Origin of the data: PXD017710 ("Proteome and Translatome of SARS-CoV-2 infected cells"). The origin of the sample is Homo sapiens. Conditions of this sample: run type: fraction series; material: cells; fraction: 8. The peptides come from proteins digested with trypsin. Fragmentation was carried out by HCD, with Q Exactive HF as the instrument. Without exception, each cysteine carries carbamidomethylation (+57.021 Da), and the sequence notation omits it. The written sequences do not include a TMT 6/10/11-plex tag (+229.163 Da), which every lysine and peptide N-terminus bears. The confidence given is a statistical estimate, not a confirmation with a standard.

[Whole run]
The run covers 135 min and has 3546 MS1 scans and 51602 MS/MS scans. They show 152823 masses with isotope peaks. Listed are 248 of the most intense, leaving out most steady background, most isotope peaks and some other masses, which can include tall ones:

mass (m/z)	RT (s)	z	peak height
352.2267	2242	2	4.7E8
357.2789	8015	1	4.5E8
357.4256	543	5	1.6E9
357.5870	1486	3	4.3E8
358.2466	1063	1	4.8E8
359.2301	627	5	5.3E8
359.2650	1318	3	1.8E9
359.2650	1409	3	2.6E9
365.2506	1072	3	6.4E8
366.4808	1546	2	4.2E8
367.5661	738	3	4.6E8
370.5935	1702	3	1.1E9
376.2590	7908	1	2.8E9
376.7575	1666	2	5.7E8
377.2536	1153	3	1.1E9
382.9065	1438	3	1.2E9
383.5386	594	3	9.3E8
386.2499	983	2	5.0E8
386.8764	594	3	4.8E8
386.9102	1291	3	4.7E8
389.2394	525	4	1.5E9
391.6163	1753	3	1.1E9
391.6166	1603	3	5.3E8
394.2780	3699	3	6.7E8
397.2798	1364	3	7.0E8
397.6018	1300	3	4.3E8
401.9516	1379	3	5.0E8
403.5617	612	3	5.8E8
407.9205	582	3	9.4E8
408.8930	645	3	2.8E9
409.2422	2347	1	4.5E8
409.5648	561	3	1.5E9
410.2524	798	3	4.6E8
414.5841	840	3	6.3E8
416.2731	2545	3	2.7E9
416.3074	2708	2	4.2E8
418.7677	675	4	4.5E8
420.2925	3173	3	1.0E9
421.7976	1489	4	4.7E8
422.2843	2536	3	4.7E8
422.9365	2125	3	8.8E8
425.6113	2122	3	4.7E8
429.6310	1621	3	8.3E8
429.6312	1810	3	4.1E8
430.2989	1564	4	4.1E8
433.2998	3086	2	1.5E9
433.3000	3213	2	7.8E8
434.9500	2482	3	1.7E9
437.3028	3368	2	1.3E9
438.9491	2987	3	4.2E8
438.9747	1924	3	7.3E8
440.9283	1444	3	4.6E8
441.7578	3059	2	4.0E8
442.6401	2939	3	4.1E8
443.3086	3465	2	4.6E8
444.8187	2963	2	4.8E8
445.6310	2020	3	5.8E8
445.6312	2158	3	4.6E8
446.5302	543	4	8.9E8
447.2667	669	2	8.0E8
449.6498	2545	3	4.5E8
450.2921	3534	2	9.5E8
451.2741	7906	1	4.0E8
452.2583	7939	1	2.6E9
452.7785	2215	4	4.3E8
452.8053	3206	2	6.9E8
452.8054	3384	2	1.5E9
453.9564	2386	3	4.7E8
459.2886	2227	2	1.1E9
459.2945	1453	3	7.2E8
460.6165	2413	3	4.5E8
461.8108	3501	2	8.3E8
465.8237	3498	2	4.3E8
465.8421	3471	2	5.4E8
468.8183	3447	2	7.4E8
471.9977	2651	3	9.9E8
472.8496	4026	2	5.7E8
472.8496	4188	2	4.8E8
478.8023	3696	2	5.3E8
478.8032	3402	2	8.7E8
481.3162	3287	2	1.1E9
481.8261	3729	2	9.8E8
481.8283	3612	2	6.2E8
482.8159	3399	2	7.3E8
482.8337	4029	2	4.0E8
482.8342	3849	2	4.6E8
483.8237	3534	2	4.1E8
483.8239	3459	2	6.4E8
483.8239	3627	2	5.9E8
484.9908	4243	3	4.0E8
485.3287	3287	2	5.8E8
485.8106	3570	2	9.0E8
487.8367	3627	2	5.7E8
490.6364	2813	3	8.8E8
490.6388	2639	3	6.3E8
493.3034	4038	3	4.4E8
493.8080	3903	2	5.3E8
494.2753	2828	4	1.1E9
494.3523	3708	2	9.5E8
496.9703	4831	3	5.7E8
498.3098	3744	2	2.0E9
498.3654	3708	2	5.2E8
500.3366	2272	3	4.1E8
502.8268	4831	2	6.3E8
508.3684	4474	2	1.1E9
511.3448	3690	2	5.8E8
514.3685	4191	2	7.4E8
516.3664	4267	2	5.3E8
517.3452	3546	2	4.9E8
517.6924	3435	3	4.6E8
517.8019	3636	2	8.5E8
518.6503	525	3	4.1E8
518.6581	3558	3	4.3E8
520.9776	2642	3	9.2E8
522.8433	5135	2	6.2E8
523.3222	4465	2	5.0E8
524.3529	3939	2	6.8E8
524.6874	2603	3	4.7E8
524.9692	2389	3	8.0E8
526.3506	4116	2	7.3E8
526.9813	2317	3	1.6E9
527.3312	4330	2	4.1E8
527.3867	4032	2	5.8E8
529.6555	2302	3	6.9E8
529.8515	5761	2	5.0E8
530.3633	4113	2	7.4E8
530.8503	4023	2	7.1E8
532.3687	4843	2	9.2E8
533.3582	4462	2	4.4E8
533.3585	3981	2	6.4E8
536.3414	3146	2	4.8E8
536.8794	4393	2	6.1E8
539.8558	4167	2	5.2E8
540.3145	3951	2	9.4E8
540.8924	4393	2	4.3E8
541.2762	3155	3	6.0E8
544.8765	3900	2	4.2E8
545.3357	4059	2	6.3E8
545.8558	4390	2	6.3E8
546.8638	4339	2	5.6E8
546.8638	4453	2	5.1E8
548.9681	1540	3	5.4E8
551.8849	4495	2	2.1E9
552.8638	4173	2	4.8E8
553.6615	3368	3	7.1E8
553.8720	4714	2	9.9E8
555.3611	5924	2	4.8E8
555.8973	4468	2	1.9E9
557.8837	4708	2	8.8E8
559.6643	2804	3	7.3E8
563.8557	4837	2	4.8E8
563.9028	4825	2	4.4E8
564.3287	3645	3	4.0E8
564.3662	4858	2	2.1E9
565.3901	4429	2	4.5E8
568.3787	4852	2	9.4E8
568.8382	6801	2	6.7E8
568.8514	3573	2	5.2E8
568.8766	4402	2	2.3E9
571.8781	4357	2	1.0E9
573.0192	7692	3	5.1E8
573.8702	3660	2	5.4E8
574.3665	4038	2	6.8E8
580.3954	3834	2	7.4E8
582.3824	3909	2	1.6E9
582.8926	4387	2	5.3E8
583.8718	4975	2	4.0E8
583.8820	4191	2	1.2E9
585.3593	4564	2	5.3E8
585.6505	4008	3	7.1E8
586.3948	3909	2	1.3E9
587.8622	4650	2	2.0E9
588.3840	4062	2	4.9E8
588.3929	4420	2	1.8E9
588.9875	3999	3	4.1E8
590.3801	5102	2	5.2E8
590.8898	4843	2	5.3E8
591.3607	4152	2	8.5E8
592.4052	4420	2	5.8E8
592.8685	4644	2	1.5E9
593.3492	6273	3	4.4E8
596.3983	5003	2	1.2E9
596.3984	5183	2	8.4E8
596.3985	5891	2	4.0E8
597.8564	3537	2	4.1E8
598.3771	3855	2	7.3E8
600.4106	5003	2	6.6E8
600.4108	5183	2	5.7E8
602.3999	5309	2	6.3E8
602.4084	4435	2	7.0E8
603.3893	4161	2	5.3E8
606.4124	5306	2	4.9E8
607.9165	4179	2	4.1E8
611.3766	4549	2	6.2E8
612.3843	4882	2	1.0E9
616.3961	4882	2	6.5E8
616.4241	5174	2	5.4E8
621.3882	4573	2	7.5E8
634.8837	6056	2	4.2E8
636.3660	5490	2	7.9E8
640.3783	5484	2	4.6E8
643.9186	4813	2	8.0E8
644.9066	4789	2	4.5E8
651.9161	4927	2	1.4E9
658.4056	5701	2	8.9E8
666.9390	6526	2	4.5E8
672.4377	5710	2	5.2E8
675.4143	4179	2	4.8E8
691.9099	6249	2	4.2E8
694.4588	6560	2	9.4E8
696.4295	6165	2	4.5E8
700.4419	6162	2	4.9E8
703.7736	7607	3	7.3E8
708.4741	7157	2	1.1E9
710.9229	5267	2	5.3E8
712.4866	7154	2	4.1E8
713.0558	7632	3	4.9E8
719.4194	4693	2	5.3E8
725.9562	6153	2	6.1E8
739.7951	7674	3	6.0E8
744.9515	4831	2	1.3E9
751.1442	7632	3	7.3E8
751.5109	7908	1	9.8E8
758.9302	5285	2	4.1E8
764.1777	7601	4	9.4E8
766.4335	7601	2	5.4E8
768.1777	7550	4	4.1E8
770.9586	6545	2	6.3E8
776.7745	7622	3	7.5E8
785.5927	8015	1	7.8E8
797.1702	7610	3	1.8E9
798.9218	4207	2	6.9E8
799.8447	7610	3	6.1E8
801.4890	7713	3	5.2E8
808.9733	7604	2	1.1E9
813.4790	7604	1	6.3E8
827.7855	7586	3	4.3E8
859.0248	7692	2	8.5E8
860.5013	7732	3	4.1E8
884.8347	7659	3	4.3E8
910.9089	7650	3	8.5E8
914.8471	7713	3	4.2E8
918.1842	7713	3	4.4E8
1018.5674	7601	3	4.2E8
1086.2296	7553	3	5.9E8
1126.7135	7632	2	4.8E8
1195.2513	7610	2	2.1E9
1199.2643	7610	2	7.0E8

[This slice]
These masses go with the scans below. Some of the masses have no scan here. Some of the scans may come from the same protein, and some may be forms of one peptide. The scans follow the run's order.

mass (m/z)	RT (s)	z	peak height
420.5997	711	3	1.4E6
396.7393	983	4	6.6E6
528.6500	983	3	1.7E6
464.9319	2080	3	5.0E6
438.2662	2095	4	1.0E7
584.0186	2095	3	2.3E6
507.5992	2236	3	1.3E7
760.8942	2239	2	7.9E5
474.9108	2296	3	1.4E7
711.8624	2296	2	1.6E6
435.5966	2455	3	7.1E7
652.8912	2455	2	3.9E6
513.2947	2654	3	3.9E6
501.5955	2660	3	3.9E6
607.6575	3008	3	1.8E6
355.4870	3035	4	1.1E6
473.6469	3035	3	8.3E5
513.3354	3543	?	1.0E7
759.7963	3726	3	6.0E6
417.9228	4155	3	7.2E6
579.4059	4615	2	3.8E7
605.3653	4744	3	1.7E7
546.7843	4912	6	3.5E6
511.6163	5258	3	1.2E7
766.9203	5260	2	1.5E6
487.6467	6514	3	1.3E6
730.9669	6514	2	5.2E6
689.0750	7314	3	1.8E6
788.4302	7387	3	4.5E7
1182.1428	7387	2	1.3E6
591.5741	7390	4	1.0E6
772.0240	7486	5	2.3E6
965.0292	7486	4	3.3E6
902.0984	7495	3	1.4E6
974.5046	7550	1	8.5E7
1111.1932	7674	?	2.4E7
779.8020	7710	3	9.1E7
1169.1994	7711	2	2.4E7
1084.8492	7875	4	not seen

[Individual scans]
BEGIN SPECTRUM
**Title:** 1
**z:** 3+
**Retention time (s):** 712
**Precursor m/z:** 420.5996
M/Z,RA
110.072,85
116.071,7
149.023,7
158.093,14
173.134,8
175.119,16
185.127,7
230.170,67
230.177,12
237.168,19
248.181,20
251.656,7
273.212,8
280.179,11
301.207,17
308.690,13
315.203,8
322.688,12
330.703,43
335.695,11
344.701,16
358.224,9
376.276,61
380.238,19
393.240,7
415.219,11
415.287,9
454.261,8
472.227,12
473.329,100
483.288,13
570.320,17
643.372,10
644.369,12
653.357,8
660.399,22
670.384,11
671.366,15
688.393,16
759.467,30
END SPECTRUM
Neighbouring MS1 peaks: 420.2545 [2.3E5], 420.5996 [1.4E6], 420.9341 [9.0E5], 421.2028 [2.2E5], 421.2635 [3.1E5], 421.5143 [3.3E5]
Fragment matches: 376.276 [y1] | 473.329 [y2] | 237.168 [y2²⁺] | 688.393 [b5] | 344.701 [b5²⁺] | 483.288 [b3-NH3] | 570.320 [b4-NH3] | 670.384 [b5-H2O] | 671.366 [b5-NH3] | 335.695 [b5-H2O²⁺] | 660.399 [a5] | 230.170 [whole tag]
Sequences that fit:
1. RGGSTVPK, probability 90%

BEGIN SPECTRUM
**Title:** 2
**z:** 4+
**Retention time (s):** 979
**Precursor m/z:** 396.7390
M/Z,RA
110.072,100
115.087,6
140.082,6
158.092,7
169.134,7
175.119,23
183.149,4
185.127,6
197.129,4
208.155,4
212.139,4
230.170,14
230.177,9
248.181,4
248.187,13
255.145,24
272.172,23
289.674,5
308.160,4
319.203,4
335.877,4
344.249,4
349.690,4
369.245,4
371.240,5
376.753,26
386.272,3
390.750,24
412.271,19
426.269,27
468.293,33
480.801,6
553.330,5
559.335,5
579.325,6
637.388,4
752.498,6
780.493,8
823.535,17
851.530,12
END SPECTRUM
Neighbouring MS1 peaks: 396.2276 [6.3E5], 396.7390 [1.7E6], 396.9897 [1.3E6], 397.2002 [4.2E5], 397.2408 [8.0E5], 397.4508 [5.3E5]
Fragment matches: 175.119 [y1] | 272.172 [y2] | 371.240 [y3] | 468.293 [y4] | 386.272 [b1] | 780.493 [b5] | 390.750 [b5²⁺] | 851.530 [b6] | 426.269 [b6²⁺] | 158.092 [y1-NH3] | 255.145 [y2-NH3] | 579.325 [y5-NH3] | 553.330 [b3-NH3] | 752.498 [a5] | 823.535 [a6] | 169.134 [internal PV-CO] | 185.127 [internal LA] | 197.129 [internal PV] | 110.072 [imm. H] | 230.170 [whole tag]
Sequences that fit:
1. RPSPLAHQPVPR, probability 99%

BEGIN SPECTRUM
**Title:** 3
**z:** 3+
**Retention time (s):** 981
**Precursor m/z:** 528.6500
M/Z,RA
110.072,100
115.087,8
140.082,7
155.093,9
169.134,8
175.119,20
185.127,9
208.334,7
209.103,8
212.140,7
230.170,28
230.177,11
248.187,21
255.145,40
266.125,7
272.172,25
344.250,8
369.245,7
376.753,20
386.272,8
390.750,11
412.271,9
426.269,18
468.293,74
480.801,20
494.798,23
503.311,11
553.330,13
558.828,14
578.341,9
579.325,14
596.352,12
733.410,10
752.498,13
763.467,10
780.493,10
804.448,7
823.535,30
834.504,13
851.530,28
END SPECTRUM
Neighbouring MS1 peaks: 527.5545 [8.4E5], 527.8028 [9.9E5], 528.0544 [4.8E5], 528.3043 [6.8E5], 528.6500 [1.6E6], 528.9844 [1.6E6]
Same neutral mass as scan 2, in a different charge state and at about the same time. The peaks in common include scan 2's b1, b5, b5²⁺, b6, b6²⁺, y1, y2 and y4.
Fragment matches: 175.119 [y1] | 272.172 [y2] | 468.293 [y4] | 596.352 [y5] | 733.410 [y6] | 804.448 [y7] | 386.272 [b1] | 780.493 [b5] | 390.750 [b5²⁺] | 851.530 [b6] | 426.269 [b6²⁺] | 494.798 [b7²⁺] | 558.828 [b8²⁺] | 255.145 [y2-NH3] | 579.325 [y5-NH3] | 553.330 [b3-NH3] | 763.467 [b5-NH3] | 834.504 [b6-NH3] | 752.498 [a5] | 823.535 [a6] | 185.127 [internal LA] | 209.103 [internal AH] | 266.125 [internal HQ] | 110.072 [imm. H] | 230.170 [whole tag]
Sequences that fit:
1. RPSPLAHQPVPR, probability 99%

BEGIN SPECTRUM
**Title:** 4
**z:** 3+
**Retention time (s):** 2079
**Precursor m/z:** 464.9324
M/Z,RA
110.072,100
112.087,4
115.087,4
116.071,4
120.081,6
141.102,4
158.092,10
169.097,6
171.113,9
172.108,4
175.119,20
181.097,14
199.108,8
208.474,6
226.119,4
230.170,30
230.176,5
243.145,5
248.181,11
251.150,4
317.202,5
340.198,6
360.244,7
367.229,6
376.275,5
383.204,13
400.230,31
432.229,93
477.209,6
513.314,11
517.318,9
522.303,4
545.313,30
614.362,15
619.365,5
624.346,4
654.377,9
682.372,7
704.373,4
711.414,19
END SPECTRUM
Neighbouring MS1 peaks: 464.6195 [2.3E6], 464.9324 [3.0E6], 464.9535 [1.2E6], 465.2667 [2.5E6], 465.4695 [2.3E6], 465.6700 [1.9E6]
Fragment matches: 175.119 [y1] | 400.230 [y4] | 513.314 [y5] | 614.362 [y6] | 711.414 [y7] | 317.202 [b1] | 432.229 [b2] | 545.313 [b3] | 682.372 [b4] | 158.092 [y1-NH3] | 383.204 [y4-NH3] | 517.318 [a3] | 654.377 [a4] | 141.102 [internal PA-CO] | 169.097 [internal PA] | 171.113 [internal PT-CO] | 181.097 [internal PT-H2O] | 199.108 [internal PT] | 226.119 [internal PAG] | 251.150 [internal LH] | 110.072 [imm. H] | 112.087 [imm. R-NH3] | 230.170 [whole tag]
Sequences that fit:
1. SDLHPTLPAGR, probability 99%

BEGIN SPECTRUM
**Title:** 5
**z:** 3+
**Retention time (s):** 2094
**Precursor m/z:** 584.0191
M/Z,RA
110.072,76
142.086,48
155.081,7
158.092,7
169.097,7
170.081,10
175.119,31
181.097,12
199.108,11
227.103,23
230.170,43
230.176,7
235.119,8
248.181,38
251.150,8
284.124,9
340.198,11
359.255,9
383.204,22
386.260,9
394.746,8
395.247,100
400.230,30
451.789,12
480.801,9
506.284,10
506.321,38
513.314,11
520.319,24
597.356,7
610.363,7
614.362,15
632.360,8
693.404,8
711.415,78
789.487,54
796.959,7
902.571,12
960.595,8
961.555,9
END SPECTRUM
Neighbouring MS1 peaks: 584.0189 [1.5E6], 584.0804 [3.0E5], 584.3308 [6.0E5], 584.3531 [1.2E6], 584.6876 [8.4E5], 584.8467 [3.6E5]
Relative to scan 4, the neutral mass is about 357.26 Da heavier. Recurring here: that scan's y1, y4, y5, y6 and y7. Shifted by that mass: scan 4's b2 to 789.487 (b3 here), b3 to 902.571 (b4 here).
Fragment matches: 175.119 [y1] | 400.230 [y4] | 513.314 [y5] | 614.362 [y6] | 711.415 [y7] | 961.555 [y9] | 789.487 [b3] | 395.247 [b3²⁺] | 902.571 [b4] | 451.789 [b4²⁺] | 520.319 [b5²⁺] | 158.092 [y1-NH3] | 383.204 [y4-NH3] | 693.404 [y7-H2O] | 610.363 [b7-H2O²⁺] | 169.097 [internal PA] | 181.097 [internal PT-H2O] | 199.108 [internal PT] | 235.119 [internal HP] | 251.150 [internal LH] | 110.072 [imm. H] | 230.170 [whole tag]
Sequences that fit:
1. KSDLHPTLPAGR, probability 99%

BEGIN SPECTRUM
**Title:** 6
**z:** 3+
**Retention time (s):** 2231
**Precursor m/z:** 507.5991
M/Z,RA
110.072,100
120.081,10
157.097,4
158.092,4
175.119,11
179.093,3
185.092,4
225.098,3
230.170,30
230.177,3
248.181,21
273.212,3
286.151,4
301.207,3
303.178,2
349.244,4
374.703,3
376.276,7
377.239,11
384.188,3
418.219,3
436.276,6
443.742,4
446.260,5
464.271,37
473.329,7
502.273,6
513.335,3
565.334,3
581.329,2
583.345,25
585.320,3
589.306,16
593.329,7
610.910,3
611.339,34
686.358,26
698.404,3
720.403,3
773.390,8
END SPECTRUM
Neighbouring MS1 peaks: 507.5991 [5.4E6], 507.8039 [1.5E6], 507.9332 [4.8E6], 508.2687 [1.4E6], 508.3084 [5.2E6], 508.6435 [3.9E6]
Fragment matches: 175.119 [y1] | 303.178 [y2] | 502.273 [y4] | 589.306 [y5] | 686.358 [y6] | 773.390 [y7] | 377.239 [b1] | 464.271 [b2] | 611.339 [b3] | 374.703 [b4²⁺] | 418.219 [b5²⁺] | 158.092 [y1-NH3] | 286.151 [y2-NH3] | 446.260 [b2-H2O] | 593.329 [b3-H2O] | 349.244 [a1] | 436.276 [a2] | 583.345 [a3] | 157.097 [internal SP-CO] | 185.092 [internal SP] | 225.098 [internal HS] | 384.188 [internal PSAQ] | 110.072 [imm. H] | 120.081 [imm. F] | 230.170 [whole tag]
Sequences that fit:
1. FSFHSPSAQQR, probability 99%

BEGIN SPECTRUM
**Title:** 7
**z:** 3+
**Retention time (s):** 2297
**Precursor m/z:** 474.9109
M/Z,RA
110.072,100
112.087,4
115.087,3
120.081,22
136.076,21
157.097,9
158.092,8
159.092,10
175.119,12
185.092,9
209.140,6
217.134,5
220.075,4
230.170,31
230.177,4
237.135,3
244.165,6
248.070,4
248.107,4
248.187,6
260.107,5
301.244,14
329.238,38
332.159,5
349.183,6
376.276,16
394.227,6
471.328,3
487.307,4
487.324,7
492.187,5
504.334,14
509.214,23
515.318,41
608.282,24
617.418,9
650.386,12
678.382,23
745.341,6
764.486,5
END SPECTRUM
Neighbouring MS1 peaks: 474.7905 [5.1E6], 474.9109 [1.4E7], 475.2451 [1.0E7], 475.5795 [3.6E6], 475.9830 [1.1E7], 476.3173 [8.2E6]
Fragment matches: 175.119 [y1] | 349.183 [y3] | 509.214 [y4] | 608.282 [y5] | 745.341 [y6] | 329.238 [b1] | 515.318 [b2] | 678.382 [b3] | 158.092 [y1-NH3] | 332.159 [y3-NH3] | 492.187 [y4-NH3] | 301.244 [a1] | 487.324 [a2] | 650.386 [a3] | 209.140 [internal HV-CO] | 220.075 [internal CS-CO] | 237.135 [internal HV] | 248.070 [internal CS] | 260.107 [internal VC] | 110.072 [imm. H] | 112.087 [imm. R-NH3] | 136.076 [imm. Y] | 159.092 [imm. W] | 230.170 [whole tag]
Sequences that fit:
1. VWYHVCSSR, probability 99%

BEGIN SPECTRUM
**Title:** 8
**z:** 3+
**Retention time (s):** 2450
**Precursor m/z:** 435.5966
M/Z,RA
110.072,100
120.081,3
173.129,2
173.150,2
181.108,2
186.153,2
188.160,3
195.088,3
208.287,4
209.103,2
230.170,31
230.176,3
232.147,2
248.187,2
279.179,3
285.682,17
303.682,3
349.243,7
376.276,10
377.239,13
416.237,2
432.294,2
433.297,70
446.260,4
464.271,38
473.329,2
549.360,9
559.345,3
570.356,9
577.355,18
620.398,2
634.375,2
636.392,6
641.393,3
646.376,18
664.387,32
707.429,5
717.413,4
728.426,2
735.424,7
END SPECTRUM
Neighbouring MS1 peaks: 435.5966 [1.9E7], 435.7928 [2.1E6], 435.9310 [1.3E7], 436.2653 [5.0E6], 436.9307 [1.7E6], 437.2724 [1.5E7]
Fragment matches: 376.276 [y1] | 433.297 [y2] | 570.356 [y3] | 285.682 [y3²⁺] | 641.393 [y4] | 728.426 [y5] | 377.239 [b1] | 464.271 [b2] | 577.355 [b3] | 664.387 [b4] | 735.424 [b5] | 446.260 [b2-H2O] | 559.345 [b3-H2O] | 646.376 [b4-H2O] | 717.413 [b5-H2O] | 349.243 [a1] | 549.360 [a3] | 636.392 [a4] | 707.429 [a5] | 181.108 [internal AH-CO] | 195.088 [internal HG] | 209.103 [internal AH] | 110.072 [imm. H] | 120.081 [imm. F] | 230.170 [whole tag]
Sequences that fit:
1. FSISAHGK, probability 99%

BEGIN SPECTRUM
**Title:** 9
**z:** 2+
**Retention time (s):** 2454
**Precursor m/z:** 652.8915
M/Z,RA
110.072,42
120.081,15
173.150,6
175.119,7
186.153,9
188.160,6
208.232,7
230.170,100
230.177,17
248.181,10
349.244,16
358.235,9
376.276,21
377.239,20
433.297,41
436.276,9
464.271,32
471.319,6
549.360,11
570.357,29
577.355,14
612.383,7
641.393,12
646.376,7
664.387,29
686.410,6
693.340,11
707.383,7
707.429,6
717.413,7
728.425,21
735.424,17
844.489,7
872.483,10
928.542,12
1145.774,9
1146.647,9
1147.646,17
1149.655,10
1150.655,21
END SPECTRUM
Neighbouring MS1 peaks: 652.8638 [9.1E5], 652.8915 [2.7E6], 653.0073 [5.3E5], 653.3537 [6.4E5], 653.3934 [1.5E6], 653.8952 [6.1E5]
The same neutral mass as scan 8, in a different charge state and at about the same time. The peaks in common include that scan's b3, b4, b5, y1, y2, y3, y4 and y5.
Fragment matches: 376.276 [y1] | 433.297 [y2] | 570.357 [y3] | 641.393 [y4] | 728.425 [y5] | 928.542 [y7] | 377.239 [b1] | 464.271 [b2] | 577.355 [b3] | 664.387 [b4] | 735.424 [b5] | 872.483 [b6] | 646.376 [b4-H2O] | 717.413 [b5-H2O] | 349.244 [a1] | 436.276 [a2] | 549.360 [a3] | 707.429 [a5] | 844.489 [a6] | 110.072 [imm. H] | 120.081 [imm. F] | 230.170 [whole tag]
Sequences that fit:
1. FSISAHGK, probability 99%

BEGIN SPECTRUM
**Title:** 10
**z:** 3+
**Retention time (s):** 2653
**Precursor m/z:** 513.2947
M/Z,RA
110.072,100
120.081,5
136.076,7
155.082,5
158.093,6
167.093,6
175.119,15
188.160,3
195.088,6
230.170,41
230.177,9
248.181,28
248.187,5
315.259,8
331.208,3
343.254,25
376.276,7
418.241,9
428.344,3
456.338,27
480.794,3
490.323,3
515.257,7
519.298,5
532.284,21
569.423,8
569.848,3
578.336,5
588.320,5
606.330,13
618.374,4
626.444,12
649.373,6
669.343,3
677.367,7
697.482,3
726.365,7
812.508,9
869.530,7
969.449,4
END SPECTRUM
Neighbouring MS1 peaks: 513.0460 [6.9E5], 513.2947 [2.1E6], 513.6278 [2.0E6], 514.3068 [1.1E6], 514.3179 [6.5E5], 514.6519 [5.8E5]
Fragment matches: 175.119 [y1] | 331.208 [y3] | 418.241 [y4] | 532.284 [y5] | 669.343 [y6] | 726.365 [y7] | 969.449 [y10] | 343.254 [b1] | 456.338 [b2] | 569.423 [b3] | 626.444 [b4] | 697.482 [b5] | 812.508 [b6] | 869.530 [b7] | 158.093 [y1-NH3] | 515.257 [y5-NH3] | 315.259 [a1] | 428.344 [a2] | 167.093 [internal GH-CO] | 195.088 [internal GH] | 110.072 [imm. H] | 230.170 [whole tag]
Sequences that fit:
1. LLIGADGHNSGVR, probability 99%

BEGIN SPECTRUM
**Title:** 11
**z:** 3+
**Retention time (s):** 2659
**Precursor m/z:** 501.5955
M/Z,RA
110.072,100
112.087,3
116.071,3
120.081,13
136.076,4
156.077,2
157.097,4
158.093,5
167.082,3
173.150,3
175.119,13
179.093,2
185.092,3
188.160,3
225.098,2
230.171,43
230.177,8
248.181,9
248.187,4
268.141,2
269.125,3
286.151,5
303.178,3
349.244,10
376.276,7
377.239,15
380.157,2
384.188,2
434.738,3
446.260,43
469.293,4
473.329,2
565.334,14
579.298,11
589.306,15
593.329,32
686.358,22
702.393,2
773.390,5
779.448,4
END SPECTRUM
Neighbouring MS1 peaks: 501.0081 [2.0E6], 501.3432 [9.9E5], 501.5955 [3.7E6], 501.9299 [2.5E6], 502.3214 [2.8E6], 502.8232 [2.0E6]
Against scan 6, this peptide measures about 18.01 Da lighter. The peaks in common include that scan's b1, y1, y2, y5, y6 and y7. Shifted by that mass: that scan's b2 to 446.260, b3 to 593.329.
Fragment matches: 175.119 [y1] | 303.178 [y2] | 589.306 [y5] | 686.358 [y6] | 773.390 [y7] | 377.239 [b1] | 446.260 [b2] | 593.329 [b3] | 158.093 [y1-NH3] | 286.151 [y2-NH3] | 349.244 [a1] | 565.334 [a3] | 157.097 [internal SP-CO] | 167.082 [internal SP-H2O] | 185.092 [internal SP] | 225.098 [internal HS] | 384.188 [internal PSAQ] | 110.072 [imm. H] | 112.087 [imm. R-NH3] | 120.081 [imm. F] | 230.171 [whole tag]
Sequences that fit:
1. FS[Dehydrated]FHSPSAQQR, probability 90%

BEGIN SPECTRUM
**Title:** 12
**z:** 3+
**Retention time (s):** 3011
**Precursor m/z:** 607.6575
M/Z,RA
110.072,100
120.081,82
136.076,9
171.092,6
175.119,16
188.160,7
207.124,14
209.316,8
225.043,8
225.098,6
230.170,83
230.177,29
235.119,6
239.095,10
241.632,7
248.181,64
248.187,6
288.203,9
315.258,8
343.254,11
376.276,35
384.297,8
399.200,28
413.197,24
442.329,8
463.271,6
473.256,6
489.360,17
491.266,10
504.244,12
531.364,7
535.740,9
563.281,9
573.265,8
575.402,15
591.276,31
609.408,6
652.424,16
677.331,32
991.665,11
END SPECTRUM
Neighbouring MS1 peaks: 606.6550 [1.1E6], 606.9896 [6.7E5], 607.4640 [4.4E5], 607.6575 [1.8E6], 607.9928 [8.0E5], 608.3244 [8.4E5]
Fragment matches: 376.276 [y1] | 489.360 [y2] | 652.424 [y3] | 504.244 [b2] | 591.276 [b3] | 413.197 [b5²⁺] | 535.740 [b7²⁺] | 573.265 [b3-H2O] | 563.281 [a3] | 110.072 [imm. H] | 136.076 [imm. Y] | 230.170 [whole tag]
Sequences that fit:
1. NCSPHMNVYLK, probability 99%

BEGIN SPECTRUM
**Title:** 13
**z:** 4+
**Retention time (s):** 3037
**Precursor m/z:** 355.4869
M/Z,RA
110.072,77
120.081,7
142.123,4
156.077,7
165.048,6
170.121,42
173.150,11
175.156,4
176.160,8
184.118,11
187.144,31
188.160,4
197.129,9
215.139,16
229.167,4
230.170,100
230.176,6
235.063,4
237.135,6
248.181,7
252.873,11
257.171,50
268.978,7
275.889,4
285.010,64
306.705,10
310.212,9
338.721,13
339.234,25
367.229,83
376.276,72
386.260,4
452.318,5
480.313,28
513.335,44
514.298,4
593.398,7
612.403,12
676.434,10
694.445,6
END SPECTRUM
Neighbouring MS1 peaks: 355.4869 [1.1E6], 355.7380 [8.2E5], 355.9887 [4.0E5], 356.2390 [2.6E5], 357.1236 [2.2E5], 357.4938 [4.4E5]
Fragment matches: 376.276 [y1] | 513.335 [y2] | 257.171 [y2²⁺] | 612.403 [y3] | 306.705 [y3²⁺] | 367.229 [b1] | 184.118 [b1²⁺] | 480.313 [b2] | 593.398 [b3] | 694.445 [b4] | 676.434 [b4-H2O] | 338.721 [b4-H2O²⁺] | 339.234 [a1] | 452.318 [a2] | 187.144 [internal LT-CO] | 197.129 [internal LT-H2O] | 215.139 [internal LT] | 237.135 [internal VH] | 110.072 [imm. H] | 230.170 [whole tag]
Sequences that fit:
1. HILTLVHK, probability 99%

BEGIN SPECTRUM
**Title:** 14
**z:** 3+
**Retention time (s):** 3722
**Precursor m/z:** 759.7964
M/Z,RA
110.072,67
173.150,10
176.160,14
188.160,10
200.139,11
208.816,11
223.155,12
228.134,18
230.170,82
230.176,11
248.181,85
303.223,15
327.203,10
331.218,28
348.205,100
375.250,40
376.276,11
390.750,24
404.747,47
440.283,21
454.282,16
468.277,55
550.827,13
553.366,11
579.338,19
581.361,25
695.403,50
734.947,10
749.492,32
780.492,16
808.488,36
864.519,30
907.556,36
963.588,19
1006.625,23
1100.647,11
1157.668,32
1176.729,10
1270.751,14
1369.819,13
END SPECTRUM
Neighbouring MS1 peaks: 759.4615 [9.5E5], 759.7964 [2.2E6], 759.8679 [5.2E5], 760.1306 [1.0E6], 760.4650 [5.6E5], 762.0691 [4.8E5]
Fragment matches: 1157.668 [y10] | 579.338 [y10²⁺] | 1369.819 [y12] | 734.947 [y13²⁺] | 808.488 [b5] | 404.747 [b5²⁺] | 907.556 [b6] | 454.282 [b6²⁺] | 780.492 [a5] | 440.283 [internal QVLV] | 110.072 [imm. H] | 230.170 [whole tag]
Sequences that fit:
1. LHSLQVLVLSNNALRTLR as its M+1 isotope, probability 25%
2. something unlisted, probability 75%

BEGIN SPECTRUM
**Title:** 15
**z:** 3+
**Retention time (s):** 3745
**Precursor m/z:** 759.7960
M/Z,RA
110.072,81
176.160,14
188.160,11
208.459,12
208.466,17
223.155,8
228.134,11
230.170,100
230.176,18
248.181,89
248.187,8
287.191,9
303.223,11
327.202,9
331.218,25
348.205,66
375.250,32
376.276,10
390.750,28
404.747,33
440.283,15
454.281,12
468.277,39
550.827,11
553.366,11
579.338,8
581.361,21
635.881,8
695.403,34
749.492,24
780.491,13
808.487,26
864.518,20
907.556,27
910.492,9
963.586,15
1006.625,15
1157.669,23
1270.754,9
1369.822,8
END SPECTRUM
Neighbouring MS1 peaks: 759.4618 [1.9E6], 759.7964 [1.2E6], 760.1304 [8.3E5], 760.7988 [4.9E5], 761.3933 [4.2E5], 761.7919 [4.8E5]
Fragment matches: none made
Sequences that fit: no reliable match

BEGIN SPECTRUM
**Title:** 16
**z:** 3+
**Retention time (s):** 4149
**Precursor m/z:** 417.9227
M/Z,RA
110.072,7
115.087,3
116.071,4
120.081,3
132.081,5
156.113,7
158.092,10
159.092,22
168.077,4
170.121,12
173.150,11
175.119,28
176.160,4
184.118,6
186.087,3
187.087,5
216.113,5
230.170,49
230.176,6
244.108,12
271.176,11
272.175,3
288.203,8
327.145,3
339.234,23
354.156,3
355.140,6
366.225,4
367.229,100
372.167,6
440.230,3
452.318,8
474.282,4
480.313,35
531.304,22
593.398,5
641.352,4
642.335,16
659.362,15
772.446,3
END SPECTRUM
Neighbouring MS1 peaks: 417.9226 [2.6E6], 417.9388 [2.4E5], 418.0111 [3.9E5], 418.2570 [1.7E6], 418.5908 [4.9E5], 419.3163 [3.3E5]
Fragment matches: 175.119 [y1] | 288.203 [y2] | 474.282 [y3] | 531.304 [y4] | 659.362 [y5] | 772.446 [y6] | 367.229 [b1] | 184.118 [b1²⁺] | 480.313 [b2] | 593.398 [b3] | 158.092 [y1-NH3] | 271.176 [y2-NH3] | 642.335 [y5-NH3] | 339.234 [a1] | 452.318 [a2] | 186.087 [internal QG] | 216.113 [internal GW-CO] | 244.108 [internal GW] | 372.167 [internal QGW] | 110.072 [imm. H] | 159.092 [imm. W] | 230.170 [whole tag]
Sequences that fit:
1. HLLQGWLR, probability 99%

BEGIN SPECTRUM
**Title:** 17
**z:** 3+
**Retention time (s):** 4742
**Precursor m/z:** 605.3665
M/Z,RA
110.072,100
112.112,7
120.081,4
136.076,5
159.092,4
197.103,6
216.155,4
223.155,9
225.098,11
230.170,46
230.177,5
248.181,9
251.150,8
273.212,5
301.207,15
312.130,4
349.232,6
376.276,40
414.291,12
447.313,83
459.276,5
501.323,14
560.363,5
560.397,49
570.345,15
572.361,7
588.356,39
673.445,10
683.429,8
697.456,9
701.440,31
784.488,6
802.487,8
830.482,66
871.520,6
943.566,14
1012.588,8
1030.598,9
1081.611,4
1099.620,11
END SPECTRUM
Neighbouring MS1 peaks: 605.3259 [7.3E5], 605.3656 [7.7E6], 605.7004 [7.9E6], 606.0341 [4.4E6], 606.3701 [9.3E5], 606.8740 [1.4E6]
Fragment matches: 376.276 [y1] | 447.313 [y2] | 560.397 [y3] | 697.456 [y4] | 349.232 [y4²⁺] | 784.488 [y5] | 871.520 [y6] | 301.207 [b1] | 414.291 [b2] | 501.323 [b3] | 588.356 [b4] | 701.440 [b5] | 830.482 [b6] | 943.566 [b7] | 1030.598 [b8] | 570.345 [b4-H2O] | 683.429 [b5-H2O] | 1012.588 [b8-H2O] | 1099.620 [b9-H2O] | 273.212 [a1] | 560.363 [a4] | 673.445 [a5] | 802.487 [a6] | 197.103 [internal SH-CO] | 223.155 [internal HL-CO] | 225.098 [internal SH] | 251.150 [internal HL] | 312.130 [internal SSH] | 110.072 [imm. H] | 230.170 [whole tag]
Sequences that fit:
1. ALSSLELSSHLAK, probability 99%

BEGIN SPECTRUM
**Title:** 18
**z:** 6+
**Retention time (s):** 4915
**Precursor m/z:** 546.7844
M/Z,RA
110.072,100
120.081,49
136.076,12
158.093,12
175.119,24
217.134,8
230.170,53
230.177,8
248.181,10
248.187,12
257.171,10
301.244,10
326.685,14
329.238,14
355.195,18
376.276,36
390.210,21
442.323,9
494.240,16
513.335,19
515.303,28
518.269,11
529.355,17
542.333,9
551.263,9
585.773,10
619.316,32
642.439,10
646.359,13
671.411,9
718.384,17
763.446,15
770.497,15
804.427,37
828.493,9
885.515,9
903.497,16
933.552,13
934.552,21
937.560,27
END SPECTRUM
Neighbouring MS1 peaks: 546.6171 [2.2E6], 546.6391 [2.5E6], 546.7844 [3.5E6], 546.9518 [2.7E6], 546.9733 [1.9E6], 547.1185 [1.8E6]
Fragment matches: 376.276 [y1] | 513.335 [y2] | 257.171 [y2²⁺] | 828.493 [y5] | 885.515 [y6] | 515.303 [b3] | 326.685 [b4²⁺] | 355.195 [b5²⁺] | 494.240 [b7²⁺] | 551.263 [b8²⁺] | 585.773 [b9-H2O²⁺] | 110.072 [imm. H] | 120.081 [imm. F] | 136.076 [imm. Y] | 230.170 [whole tag]
Sequences that fit:
1. LGDHGYDNSLPSMHPFLAAHGPAFHK as its M+1 isotope, probability 90%

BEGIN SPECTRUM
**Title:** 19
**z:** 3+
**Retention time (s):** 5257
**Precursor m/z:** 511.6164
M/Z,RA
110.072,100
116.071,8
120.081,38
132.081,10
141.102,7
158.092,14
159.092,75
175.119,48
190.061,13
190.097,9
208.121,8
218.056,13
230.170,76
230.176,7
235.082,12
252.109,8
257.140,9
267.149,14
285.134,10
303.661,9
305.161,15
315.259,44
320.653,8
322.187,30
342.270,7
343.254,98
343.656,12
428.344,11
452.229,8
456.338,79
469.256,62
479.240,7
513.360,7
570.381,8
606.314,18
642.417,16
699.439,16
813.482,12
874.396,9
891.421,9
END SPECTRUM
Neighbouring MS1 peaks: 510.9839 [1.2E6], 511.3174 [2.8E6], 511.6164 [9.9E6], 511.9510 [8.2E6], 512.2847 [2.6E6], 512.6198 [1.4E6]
Fragment matches: 175.119 [y1] | 322.187 [y2] | 469.256 [y3] | 606.314 [y4] | 303.661 [y4²⁺] | 891.421 [y7] | 343.254 [b1] | 456.338 [b2] | 642.417 [b3] | 699.439 [b4] | 813.482 [b5] | 158.092 [y1-NH3] | 305.161 [y2-NH3] | 452.229 [y3-NH3] | 874.396 [y7-NH3] | 315.259 [a1] | 428.344 [a2] | 252.109 [internal NH] | 257.140 [internal HF-CO] | 285.134 [internal HF] | 110.072 [imm. H] | 120.081 [imm. F] | 159.092 [imm. W] | 230.170 [whole tag]
Sequences that fit:
1. ILWGNNHFFR, probability 99%

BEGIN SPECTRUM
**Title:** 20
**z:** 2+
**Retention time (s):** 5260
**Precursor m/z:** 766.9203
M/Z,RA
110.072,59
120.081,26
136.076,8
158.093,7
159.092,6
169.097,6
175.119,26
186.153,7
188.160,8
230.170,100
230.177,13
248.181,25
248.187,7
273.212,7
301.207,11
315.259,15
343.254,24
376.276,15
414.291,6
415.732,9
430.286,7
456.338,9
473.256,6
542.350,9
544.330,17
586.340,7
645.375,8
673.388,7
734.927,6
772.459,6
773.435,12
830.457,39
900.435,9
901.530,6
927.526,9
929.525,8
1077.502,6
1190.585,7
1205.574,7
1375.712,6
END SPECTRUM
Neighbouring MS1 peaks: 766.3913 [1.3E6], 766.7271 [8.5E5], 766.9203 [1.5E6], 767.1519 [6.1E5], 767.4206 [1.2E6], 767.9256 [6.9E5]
Same neutral mass as scan 19, in a different charge state and at about the same time. Shared peaks include that scan's b1, b2 and y1.
Fragment matches: 175.119 [y1] | 1077.502 [y8] | 1190.585 [y9] | 343.254 [b1] | 456.338 [b2] | 927.526 [b6] | 158.093 [y1-NH3] | 315.259 [a1] | 110.072 [imm. H] | 120.081 [imm. F] | 159.092 [imm. W] | 230.170 [whole tag]
Sequences that fit:
1. ILWGNNHFFR, probability 90%

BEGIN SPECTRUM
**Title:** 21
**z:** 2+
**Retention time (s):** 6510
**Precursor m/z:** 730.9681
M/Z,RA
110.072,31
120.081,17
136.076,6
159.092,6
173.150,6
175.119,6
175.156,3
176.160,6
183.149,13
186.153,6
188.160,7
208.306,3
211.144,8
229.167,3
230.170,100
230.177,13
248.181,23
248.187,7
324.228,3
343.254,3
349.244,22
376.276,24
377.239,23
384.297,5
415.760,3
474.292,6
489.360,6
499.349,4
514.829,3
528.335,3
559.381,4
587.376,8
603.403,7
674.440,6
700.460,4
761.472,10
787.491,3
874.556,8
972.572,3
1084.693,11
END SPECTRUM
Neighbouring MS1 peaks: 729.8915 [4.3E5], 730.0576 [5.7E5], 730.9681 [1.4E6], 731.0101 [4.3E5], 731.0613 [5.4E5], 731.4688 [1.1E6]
Fragment matches: 376.276 [y1] | 489.360 [y2] | 603.403 [y3] | 674.440 [y4] | 761.472 [y5] | 874.556 [y6] | 1084.693 [y8] | 377.239 [b1] | 474.292 [b2] | 587.376 [b3] | 700.460 [b4] | 787.491 [b5] | 972.572 [b7] | 349.244 [a1] | 559.381 [a3] | 324.228 [internal PIL] | 120.081 [imm. F] | 230.170 [whole tag]
Sequences that fit:
1. FPILSANIK, probability 99%

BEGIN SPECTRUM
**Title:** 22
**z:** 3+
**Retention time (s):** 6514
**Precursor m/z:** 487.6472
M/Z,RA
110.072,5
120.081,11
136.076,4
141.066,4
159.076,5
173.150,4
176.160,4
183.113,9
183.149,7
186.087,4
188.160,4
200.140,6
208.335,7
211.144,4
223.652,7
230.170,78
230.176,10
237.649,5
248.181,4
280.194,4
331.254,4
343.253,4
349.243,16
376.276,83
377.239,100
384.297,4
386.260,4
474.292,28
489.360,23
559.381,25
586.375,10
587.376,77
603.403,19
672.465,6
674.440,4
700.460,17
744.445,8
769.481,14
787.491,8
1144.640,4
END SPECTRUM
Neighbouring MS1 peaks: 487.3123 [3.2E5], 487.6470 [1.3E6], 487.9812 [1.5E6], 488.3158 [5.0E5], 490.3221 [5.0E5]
The same neutral mass as scan 21, at another charge and at about the same time. The peaks in common include scan 21's b2, b3, b4, b5, y1, y2, y3 and y4.
Fragment matches: 376.276 [y1] | 489.360 [y2] | 603.403 [y3] | 674.440 [y4] | 377.239 [b1] | 474.292 [b2] | 587.376 [b3] | 700.460 [b4] | 787.491 [b5] | 586.375 [y3-NH3] | 744.445 [y5-NH3] | 769.481 [b5-H2O] | 349.243 [a1] | 559.381 [a3] | 672.465 [a4] | 141.066 [internal SA-H2O] | 159.076 [internal SA] | 183.149 [internal PI-CO] | 186.087 [internal AN] | 211.144 [internal PI] | 120.081 [imm. F] | 230.170 [whole tag]
Sequences that fit:
1. FPILSANIK, probability 99%

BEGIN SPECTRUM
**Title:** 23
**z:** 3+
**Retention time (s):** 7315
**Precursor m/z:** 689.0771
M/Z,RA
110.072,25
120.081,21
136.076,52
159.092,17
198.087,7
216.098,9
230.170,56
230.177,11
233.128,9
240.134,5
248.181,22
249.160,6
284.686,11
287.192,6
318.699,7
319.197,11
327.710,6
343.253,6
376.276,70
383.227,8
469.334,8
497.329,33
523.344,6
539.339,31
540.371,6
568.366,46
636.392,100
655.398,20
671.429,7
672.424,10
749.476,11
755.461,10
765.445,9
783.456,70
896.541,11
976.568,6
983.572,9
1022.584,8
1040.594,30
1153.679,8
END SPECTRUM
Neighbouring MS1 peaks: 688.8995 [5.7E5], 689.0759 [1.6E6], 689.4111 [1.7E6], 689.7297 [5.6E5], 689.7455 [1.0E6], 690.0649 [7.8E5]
Fragment matches: 376.276 [y1] | 539.339 [y2] | 636.392 [y3] | 318.699 [y3²⁺] | 749.476 [y4] | 287.192 [b1] | 497.329 [b3] | 568.366 [b4] | 655.398 [b5] | 783.456 [b6] | 896.541 [b7] | 983.572 [b8] | 1040.594 [b9] | 1153.679 [b10] | 765.445 [b6-H2O] | 1022.584 [b9-H2O] | 469.334 [a3] | 540.371 [a4] | 755.461 [a6] | 198.087 [internal SQ-H2O] | 216.098 [internal SQ] | 136.076 [imm. Y] | 230.170 [whole tag]
Sequences that fit:
1. GPLASQISGLYLPYK, probability 99%

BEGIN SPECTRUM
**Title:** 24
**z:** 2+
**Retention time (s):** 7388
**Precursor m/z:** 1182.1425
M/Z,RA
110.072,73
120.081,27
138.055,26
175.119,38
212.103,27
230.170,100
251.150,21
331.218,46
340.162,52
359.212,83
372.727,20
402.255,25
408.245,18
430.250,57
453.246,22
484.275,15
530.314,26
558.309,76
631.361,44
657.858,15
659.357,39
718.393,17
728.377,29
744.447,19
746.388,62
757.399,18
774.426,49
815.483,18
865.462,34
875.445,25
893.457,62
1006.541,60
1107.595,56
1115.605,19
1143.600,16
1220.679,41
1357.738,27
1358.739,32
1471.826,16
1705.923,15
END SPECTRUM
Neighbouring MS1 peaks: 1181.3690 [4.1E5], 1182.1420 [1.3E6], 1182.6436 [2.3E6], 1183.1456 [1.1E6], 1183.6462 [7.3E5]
Fragment matches: 175.119 [y1] | 774.426 [y6] | 1107.595 [y9] | 1220.679 [y10] | 1357.738 [y11] | 359.212 [b1] | 430.250 [b2] | 558.309 [b3] | 659.357 [b4] | 746.388 [b5] | 893.457 [b6] | 1006.541 [b7] | 1143.600 [b8] | 757.399 [y6-NH3] | 728.377 [b5-H2O] | 875.445 [b6-H2O] | 331.218 [a1] | 402.255 [a2] | 530.314 [a3] | 631.361 [a4] | 718.393 [a5] | 865.462 [a6] | 1115.605 [a8] | 212.103 [internal PN] | 251.150 [internal LH] | 340.162 [internal PNQ] | 453.246 [internal LPNQ] | 110.072 [imm. H] | 120.081 [imm. F] | 230.170 [whole tag] | 1358.739 [y11+i]
Sequences that fit:
1. EAQTSFLHLGYLPNQLFR, probability 99%

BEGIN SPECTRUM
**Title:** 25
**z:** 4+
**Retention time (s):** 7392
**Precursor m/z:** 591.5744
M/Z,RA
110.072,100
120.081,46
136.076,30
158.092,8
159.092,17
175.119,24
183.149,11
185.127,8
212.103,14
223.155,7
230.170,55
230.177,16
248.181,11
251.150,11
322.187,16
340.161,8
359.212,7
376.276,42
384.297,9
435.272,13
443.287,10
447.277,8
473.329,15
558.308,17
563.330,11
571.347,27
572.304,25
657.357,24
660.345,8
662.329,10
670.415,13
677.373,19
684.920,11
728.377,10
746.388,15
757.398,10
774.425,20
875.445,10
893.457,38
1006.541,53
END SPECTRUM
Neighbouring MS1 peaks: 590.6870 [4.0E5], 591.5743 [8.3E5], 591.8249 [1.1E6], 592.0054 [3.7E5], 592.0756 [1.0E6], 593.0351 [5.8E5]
Same neutral mass as scan 24, at another charge and at about the same time. Shared peaks include that scan's b1, b3, b5, b6, b7, y1 and y6.
Fragment matches: 175.119 [y1] | 322.187 [y2] | 435.272 [y3] | 563.330 [y4] | 677.373 [y5] | 774.425 [y6] | 359.212 [b1] | 558.308 [b3] | 746.388 [b5] | 893.457 [b6] | 1006.541 [b7] | 572.304 [b8²⁺] | 657.357 [b10²⁺] | 158.092 [y1-NH3] | 660.345 [y5-NH3] | 757.398 [y6-NH3] | 728.377 [b5-H2O] | 875.445 [b6-H2O] | 212.103 [internal PN] | 223.155 [internal LH-CO] | 251.150 [internal LH] | 340.161 [internal PNQ] | 110.072 [imm. H] | 120.081 [imm. F] | 136.076 [imm. Y] | 230.170 [whole tag]
Sequences that fit:
1. EAQTSFLHLGYLPNQLFR, probability 99%

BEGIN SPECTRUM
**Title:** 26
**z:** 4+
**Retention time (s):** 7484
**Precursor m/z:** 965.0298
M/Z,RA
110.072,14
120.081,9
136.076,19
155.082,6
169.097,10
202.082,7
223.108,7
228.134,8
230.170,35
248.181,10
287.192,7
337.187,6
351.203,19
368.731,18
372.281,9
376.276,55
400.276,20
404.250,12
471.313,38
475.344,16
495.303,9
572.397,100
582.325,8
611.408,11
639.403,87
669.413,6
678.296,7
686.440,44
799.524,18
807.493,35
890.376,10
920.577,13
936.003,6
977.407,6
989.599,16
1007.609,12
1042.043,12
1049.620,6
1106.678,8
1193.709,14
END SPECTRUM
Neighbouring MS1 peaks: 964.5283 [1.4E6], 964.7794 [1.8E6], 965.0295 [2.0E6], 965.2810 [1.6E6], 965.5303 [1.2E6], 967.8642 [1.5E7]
Fragment matches: 376.276 [y1] | 475.344 [y2] | 572.397 [y3] | 686.440 [y4] | 799.524 [y5] | 1049.620 [y7] | 287.192 [b1] | 400.276 [b2] | 471.313 [b3] | 639.403 [b5] | 807.493 [b7] | 920.577 [b8] | 1007.609 [b9] | 1106.678 [b10] | 1193.709 [b11] | 936.003 [b17²⁺] | 1042.043 [b19²⁺] | 669.413 [y4-NH3] | 989.599 [b9-H2O] | 372.281 [a2] | 611.408 [a5] | 155.082 [internal PG] | 169.097 [internal AP] | 202.082 [internal SN] | 228.134 [internal NL] | 337.187 [internal APAP] | 582.325 [internal PGLSNL] | 678.296 [internal PQNNHS] | 110.072 [imm. H] | 136.076 [imm. Y] | 230.170 [whole tag]
Sequences that fit:
1. GIAPAPALSVSPQNNHSPDPGLSNLAASYLNPVK as its M+2 isotope, probability 98%

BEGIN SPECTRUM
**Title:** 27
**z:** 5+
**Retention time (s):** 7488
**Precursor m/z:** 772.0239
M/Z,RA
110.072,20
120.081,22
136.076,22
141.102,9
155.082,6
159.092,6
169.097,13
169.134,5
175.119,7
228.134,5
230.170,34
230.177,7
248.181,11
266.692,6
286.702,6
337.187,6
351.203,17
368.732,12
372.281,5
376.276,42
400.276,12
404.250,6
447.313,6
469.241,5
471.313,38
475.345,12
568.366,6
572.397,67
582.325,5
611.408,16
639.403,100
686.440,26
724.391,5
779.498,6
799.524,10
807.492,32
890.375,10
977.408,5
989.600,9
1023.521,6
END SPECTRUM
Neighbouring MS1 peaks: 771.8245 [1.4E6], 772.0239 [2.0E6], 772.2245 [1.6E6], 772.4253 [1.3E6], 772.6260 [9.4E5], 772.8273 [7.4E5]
Fragment matches: 376.276 [y1] | 475.345 [y2] | 572.397 [y3] | 286.702 [y3²⁺] | 686.440 [y4] | 799.524 [y5] | 400.276 [b2] | 471.313 [b3] | 568.366 [b4] | 639.403 [b5] | 807.492 [b7] | 989.600 [b9-H2O] | 372.281 [a2] | 611.408 [a5] | 779.498 [a7] | 141.102 [internal AP-CO] | 155.082 [internal PG] | 169.097 [internal AP] | 228.134 [internal NL] | 337.187 [internal APAP] | 469.241 [internal PGLSN] | 582.325 [internal PGLSNL] | 110.072 [imm. H] | 136.076 [imm. Y] | 230.170 [whole tag]
Sequences that fit:
1. GIAPAPALSVSPQNNHSPDPGLSNLAASYLNPVK as its M+1 isotope, probability 90%

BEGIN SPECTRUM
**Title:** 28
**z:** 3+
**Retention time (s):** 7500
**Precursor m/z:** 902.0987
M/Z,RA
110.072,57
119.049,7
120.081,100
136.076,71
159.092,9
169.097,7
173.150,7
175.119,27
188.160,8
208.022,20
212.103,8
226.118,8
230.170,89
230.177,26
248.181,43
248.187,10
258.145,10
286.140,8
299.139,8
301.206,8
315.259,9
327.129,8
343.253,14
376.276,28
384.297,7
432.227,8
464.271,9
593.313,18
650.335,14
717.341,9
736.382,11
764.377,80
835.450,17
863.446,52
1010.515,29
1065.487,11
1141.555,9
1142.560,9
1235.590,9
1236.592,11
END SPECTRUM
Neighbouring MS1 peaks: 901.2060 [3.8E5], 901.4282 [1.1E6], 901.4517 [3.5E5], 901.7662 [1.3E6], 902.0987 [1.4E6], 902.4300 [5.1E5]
Fragment matches: 175.119 [y1] | 717.341 [y5] | 1065.487 [y8] | 1235.590 [y10] | 464.271 [b2] | 593.313 [b3] | 650.335 [b4] | 764.377 [b5] | 863.446 [b6] | 1010.515 [b7] | 1141.555 [b8] | 736.382 [a5] | 835.450 [a6] | 258.145 [internal GLS] | 110.072 [imm. H] | 120.081 [imm. F] | 136.076 [imm. Y] | 230.170 [whole tag] | 1142.560 [b8+i] | 1236.592 [y10+i]
Sequences that fit:
1. SFEGNVFMYYGLSNFYQNHR as its M+2 isotope, probability 99%

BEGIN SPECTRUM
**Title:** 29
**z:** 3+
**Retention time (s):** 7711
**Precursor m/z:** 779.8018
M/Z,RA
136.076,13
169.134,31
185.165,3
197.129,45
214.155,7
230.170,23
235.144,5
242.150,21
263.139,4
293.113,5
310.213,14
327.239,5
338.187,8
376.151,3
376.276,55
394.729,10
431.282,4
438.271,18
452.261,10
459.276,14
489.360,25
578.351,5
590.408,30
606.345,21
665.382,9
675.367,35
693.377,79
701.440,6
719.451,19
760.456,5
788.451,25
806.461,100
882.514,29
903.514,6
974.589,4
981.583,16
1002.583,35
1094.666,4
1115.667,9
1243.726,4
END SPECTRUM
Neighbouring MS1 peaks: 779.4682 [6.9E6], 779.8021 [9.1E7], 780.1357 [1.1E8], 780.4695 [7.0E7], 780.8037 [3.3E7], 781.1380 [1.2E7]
Fragment matches: 376.276 [y1] | 489.360 [y2] | 590.408 [y3] | 719.451 [y4] | 882.514 [y5] | 981.583 [y6] | 1094.666 [y7] | 459.276 [b3] | 606.345 [b4] | 693.377 [b5] | 806.461 [b6] | 903.514 [b7] | 1002.583 [b8] | 1115.667 [b9] | 1243.726 [b10] | 701.440 [y4-H2O] | 675.367 [b5-H2O] | 788.451 [b6-H2O] | 431.282 [a3] | 578.351 [a4] | 665.382 [a5] | 974.589 [a8] | 169.134 [internal PV-CO] | 197.129 [internal PV] | 214.155 [internal IQ-CO] | 235.144 [internal VY-CO] | 242.150 [internal IQ] | 263.139 [internal VY] | 293.113 [internal YE] | 310.213 [internal IPV] | 438.271 [internal PVIQ] | 136.076 [imm. Y] | 230.170 [whole tag]
Sequences that fit:
1. TGAFSIPVIQIVYETLK, probability 99%

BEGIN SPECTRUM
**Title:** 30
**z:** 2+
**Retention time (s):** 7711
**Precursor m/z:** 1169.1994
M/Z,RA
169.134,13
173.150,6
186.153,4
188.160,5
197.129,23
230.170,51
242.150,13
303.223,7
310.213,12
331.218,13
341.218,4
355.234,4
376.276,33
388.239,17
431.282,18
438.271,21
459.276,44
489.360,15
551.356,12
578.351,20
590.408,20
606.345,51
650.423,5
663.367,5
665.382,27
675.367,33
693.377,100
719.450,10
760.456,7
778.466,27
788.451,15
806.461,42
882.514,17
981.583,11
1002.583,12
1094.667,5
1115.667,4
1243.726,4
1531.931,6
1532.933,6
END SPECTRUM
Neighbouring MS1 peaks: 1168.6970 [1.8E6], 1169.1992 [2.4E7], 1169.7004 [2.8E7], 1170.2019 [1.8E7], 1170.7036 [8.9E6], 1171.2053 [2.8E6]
The same neutral mass as scan 29, in a different charge state and at about the same time. Shared peaks include scan 29's b10, y1, y2, y3, y4, y5, y6 and y7.
Fragment matches: 376.276 [y1] | 489.360 [y2] | 590.408 [y3] | 719.450 [y4] | 882.514 [y5] | 981.583 [y6] | 1094.667 [y7] | 1531.931 [y11] | 331.218 [b1] | 388.239 [b2] | 459.276 [b3] | 606.345 [b4] | 693.377 [b5] | 806.461 [b6] | 1002.583 [b8] | 1115.667 [b9] | 1243.726 [b10] | 675.367 [b5-H2O] | 788.451 [b6-H2O] | 303.223 [a1] | 431.282 [a3] | 578.351 [a4] | 665.382 [a5] | 778.466 [a6] | 169.134 [internal PV-CO] | 197.129 [internal PV] | 242.150 [internal IQ] | 310.213 [internal IPV] | 341.218 [internal VIQ] | 355.234 [internal IQI] | 438.271 [internal PVIQ] | 551.356 [internal PVIQI] | 650.423 [internal PVIQIV] | 230.170 [whole tag] | 1532.933 [y11+i]
Sequences that fit:
1. TGAFSIPVIQIVYETLK, probability 99%

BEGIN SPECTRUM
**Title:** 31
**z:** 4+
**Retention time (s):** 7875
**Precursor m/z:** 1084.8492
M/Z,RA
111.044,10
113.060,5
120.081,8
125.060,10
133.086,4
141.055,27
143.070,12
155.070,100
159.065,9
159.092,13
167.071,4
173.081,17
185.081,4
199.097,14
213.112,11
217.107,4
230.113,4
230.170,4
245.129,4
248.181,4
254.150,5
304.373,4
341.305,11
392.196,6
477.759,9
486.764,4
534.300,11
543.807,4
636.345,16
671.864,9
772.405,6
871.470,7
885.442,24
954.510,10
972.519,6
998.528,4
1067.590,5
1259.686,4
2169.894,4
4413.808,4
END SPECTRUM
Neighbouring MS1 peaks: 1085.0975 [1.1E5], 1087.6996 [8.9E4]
Fragment matches: 885.442 [y8] | 998.528 [y9] | 772.405 [b5] | 871.470 [b6] | 972.519 [b7] | 954.510 [b7-H2O] | 1067.590 [b8-H2O] | 120.081 [imm. F] | 159.092 [imm. W] | 230.170 [whole tag]
Sequences that fit:
1. QDLDAVTLWAYALGATVLISAAPFFVLFLIPVESNSPR as its M+2 isotope, probability 60%
2. something unlisted, probability 40%

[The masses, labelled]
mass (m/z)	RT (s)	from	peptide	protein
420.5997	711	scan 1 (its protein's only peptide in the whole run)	RGGSTVPK	SLC39A7 (rests on one peptide)
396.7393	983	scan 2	RPSPLAHQPVPR	KIF13B
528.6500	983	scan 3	RPSPLAHQPVPR	KIF13B
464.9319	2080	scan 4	SDLHPTLPAGR	TMEM30A
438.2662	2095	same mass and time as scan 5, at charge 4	KSDLHPTLPAGR	TMEM30A
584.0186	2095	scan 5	KSDLHPTLPAGR	TMEM30A
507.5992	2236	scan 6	FSFHSPSAQQR	KIF13B
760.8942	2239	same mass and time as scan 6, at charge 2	FSFHSPSAQQR	KIF13B
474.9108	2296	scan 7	VWYHVCSSR	DDX1
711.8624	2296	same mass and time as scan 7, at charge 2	VWYHVCSSR	DDX1
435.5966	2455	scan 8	FSISAHGK	ABCF1
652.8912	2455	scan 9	FSISAHGK	ABCF1
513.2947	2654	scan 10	LLIGADGHNSGVR	COQ6
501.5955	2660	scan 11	FS[Dehydrated]FHSPSAQQR	KIF13B
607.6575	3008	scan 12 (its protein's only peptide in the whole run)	NCSPHMNVYLK	ENPP4 (rests on one peptide)
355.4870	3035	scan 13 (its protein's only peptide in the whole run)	HILTLVHK	TENT2 (rests on one peptide)
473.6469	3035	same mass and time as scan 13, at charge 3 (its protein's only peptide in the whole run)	HILTLVHK	TENT2 (rests on one peptide)
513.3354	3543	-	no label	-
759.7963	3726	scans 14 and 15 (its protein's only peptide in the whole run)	LHSLQVLVLSNNALRTLR as its M+1 isotope (only a guess)	LRRC53, if the peptide is right (rests on one peptide)
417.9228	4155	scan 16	HLLQGWLR	NCAPG
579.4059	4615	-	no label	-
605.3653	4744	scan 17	ALSSLELSSHLAK	NCAPG
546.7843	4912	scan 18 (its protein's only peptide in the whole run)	LGDHGYDNSLPSMHPFLAAHGPAFHK as its M+1 isotope	ENPP4 (rests on one peptide)
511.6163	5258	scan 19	ILWGNNHFFR	KIF13B (or a close relative)
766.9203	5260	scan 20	ILWGNNHFFR	KIF13B (or a close relative)
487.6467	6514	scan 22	FPILSANIK	NT5E
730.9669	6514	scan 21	FPILSANIK	NT5E
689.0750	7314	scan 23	GPLASQISGLYLPYK	NT5E
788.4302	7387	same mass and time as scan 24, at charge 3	EAQTSFLHLGYLPNQLFR	DDX1
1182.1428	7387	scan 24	EAQTSFLHLGYLPNQLFR	DDX1
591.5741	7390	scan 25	EAQTSFLHLGYLPNQLFR	DDX1
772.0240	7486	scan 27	GIAPAPALSVSPQNNHSPDPGLSNLAASYLNPVK as its M+1 isotope	KIF13B
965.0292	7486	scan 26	GIAPAPALSVSPQNNHSPDPGLSNLAASYLNPVK as its M+2 isotope	KIF13B
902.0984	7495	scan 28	SFEGNVFMYYGLSNFYQNHR as its M+2 isotope	TMEM30A
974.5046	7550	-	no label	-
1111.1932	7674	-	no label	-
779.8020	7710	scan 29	TGAFSIPVIQIVYETLK	DDX1
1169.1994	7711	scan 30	TGAFSIPVIQIVYETLK	DDX1
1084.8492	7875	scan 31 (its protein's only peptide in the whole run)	QDLDAVTLWAYALGATVLISAAPFFVLFLIPVESNSPR as its M+2 isotope (uncertain)	SLC39A7, if the peptide is right (rests on one peptide)

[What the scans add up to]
- Scans 2, 3, 6, 11, 19, 20, 26 and 27: 4 peptides of Kinesin-like protein KIF13B (KIF13B, Q9NQT8). These scans cover residues 532-541, 657-667, 1422-1455 and 1479-1490 of its 1826 residues. 1 of the peptides could also come from a close relative.
- Scans 4, 5 and 28: 3 peptides of Cell cycle control protein 50A (TMEM30A, Q9NV96). These scans cover residues 113-132 and 279-290 of its 361 residues.
- Scans 7, 24, 25, 29 and 30: 3 peptides of ATP-dependent RNA helicase DDX1 (DDX1, Q92499). These scans cover residues 53-69, 626-634 and 721-738 of its 740 residues.
- Scans 12 and 18: 2 peptides of Bis(5'-adenosyl)-triphosphatase ENPP4 (ENPP4, Q9Y6X5). These scans cover residues 286-296 and 333-358 of its 453 residues.
- Scans 16 and 17: 2 peptides of Condensin complex subunit 3 (NCAPG, Q9BPX3). These scans cover residues 268-275 and 853-865 of its 1015 residues.
- Scans 21, 22 and 23: 2 peptides of 5'-nucleotidase (NT5E, P21589). These scans cover residues 137-145 and 148-162 of its 574 residues.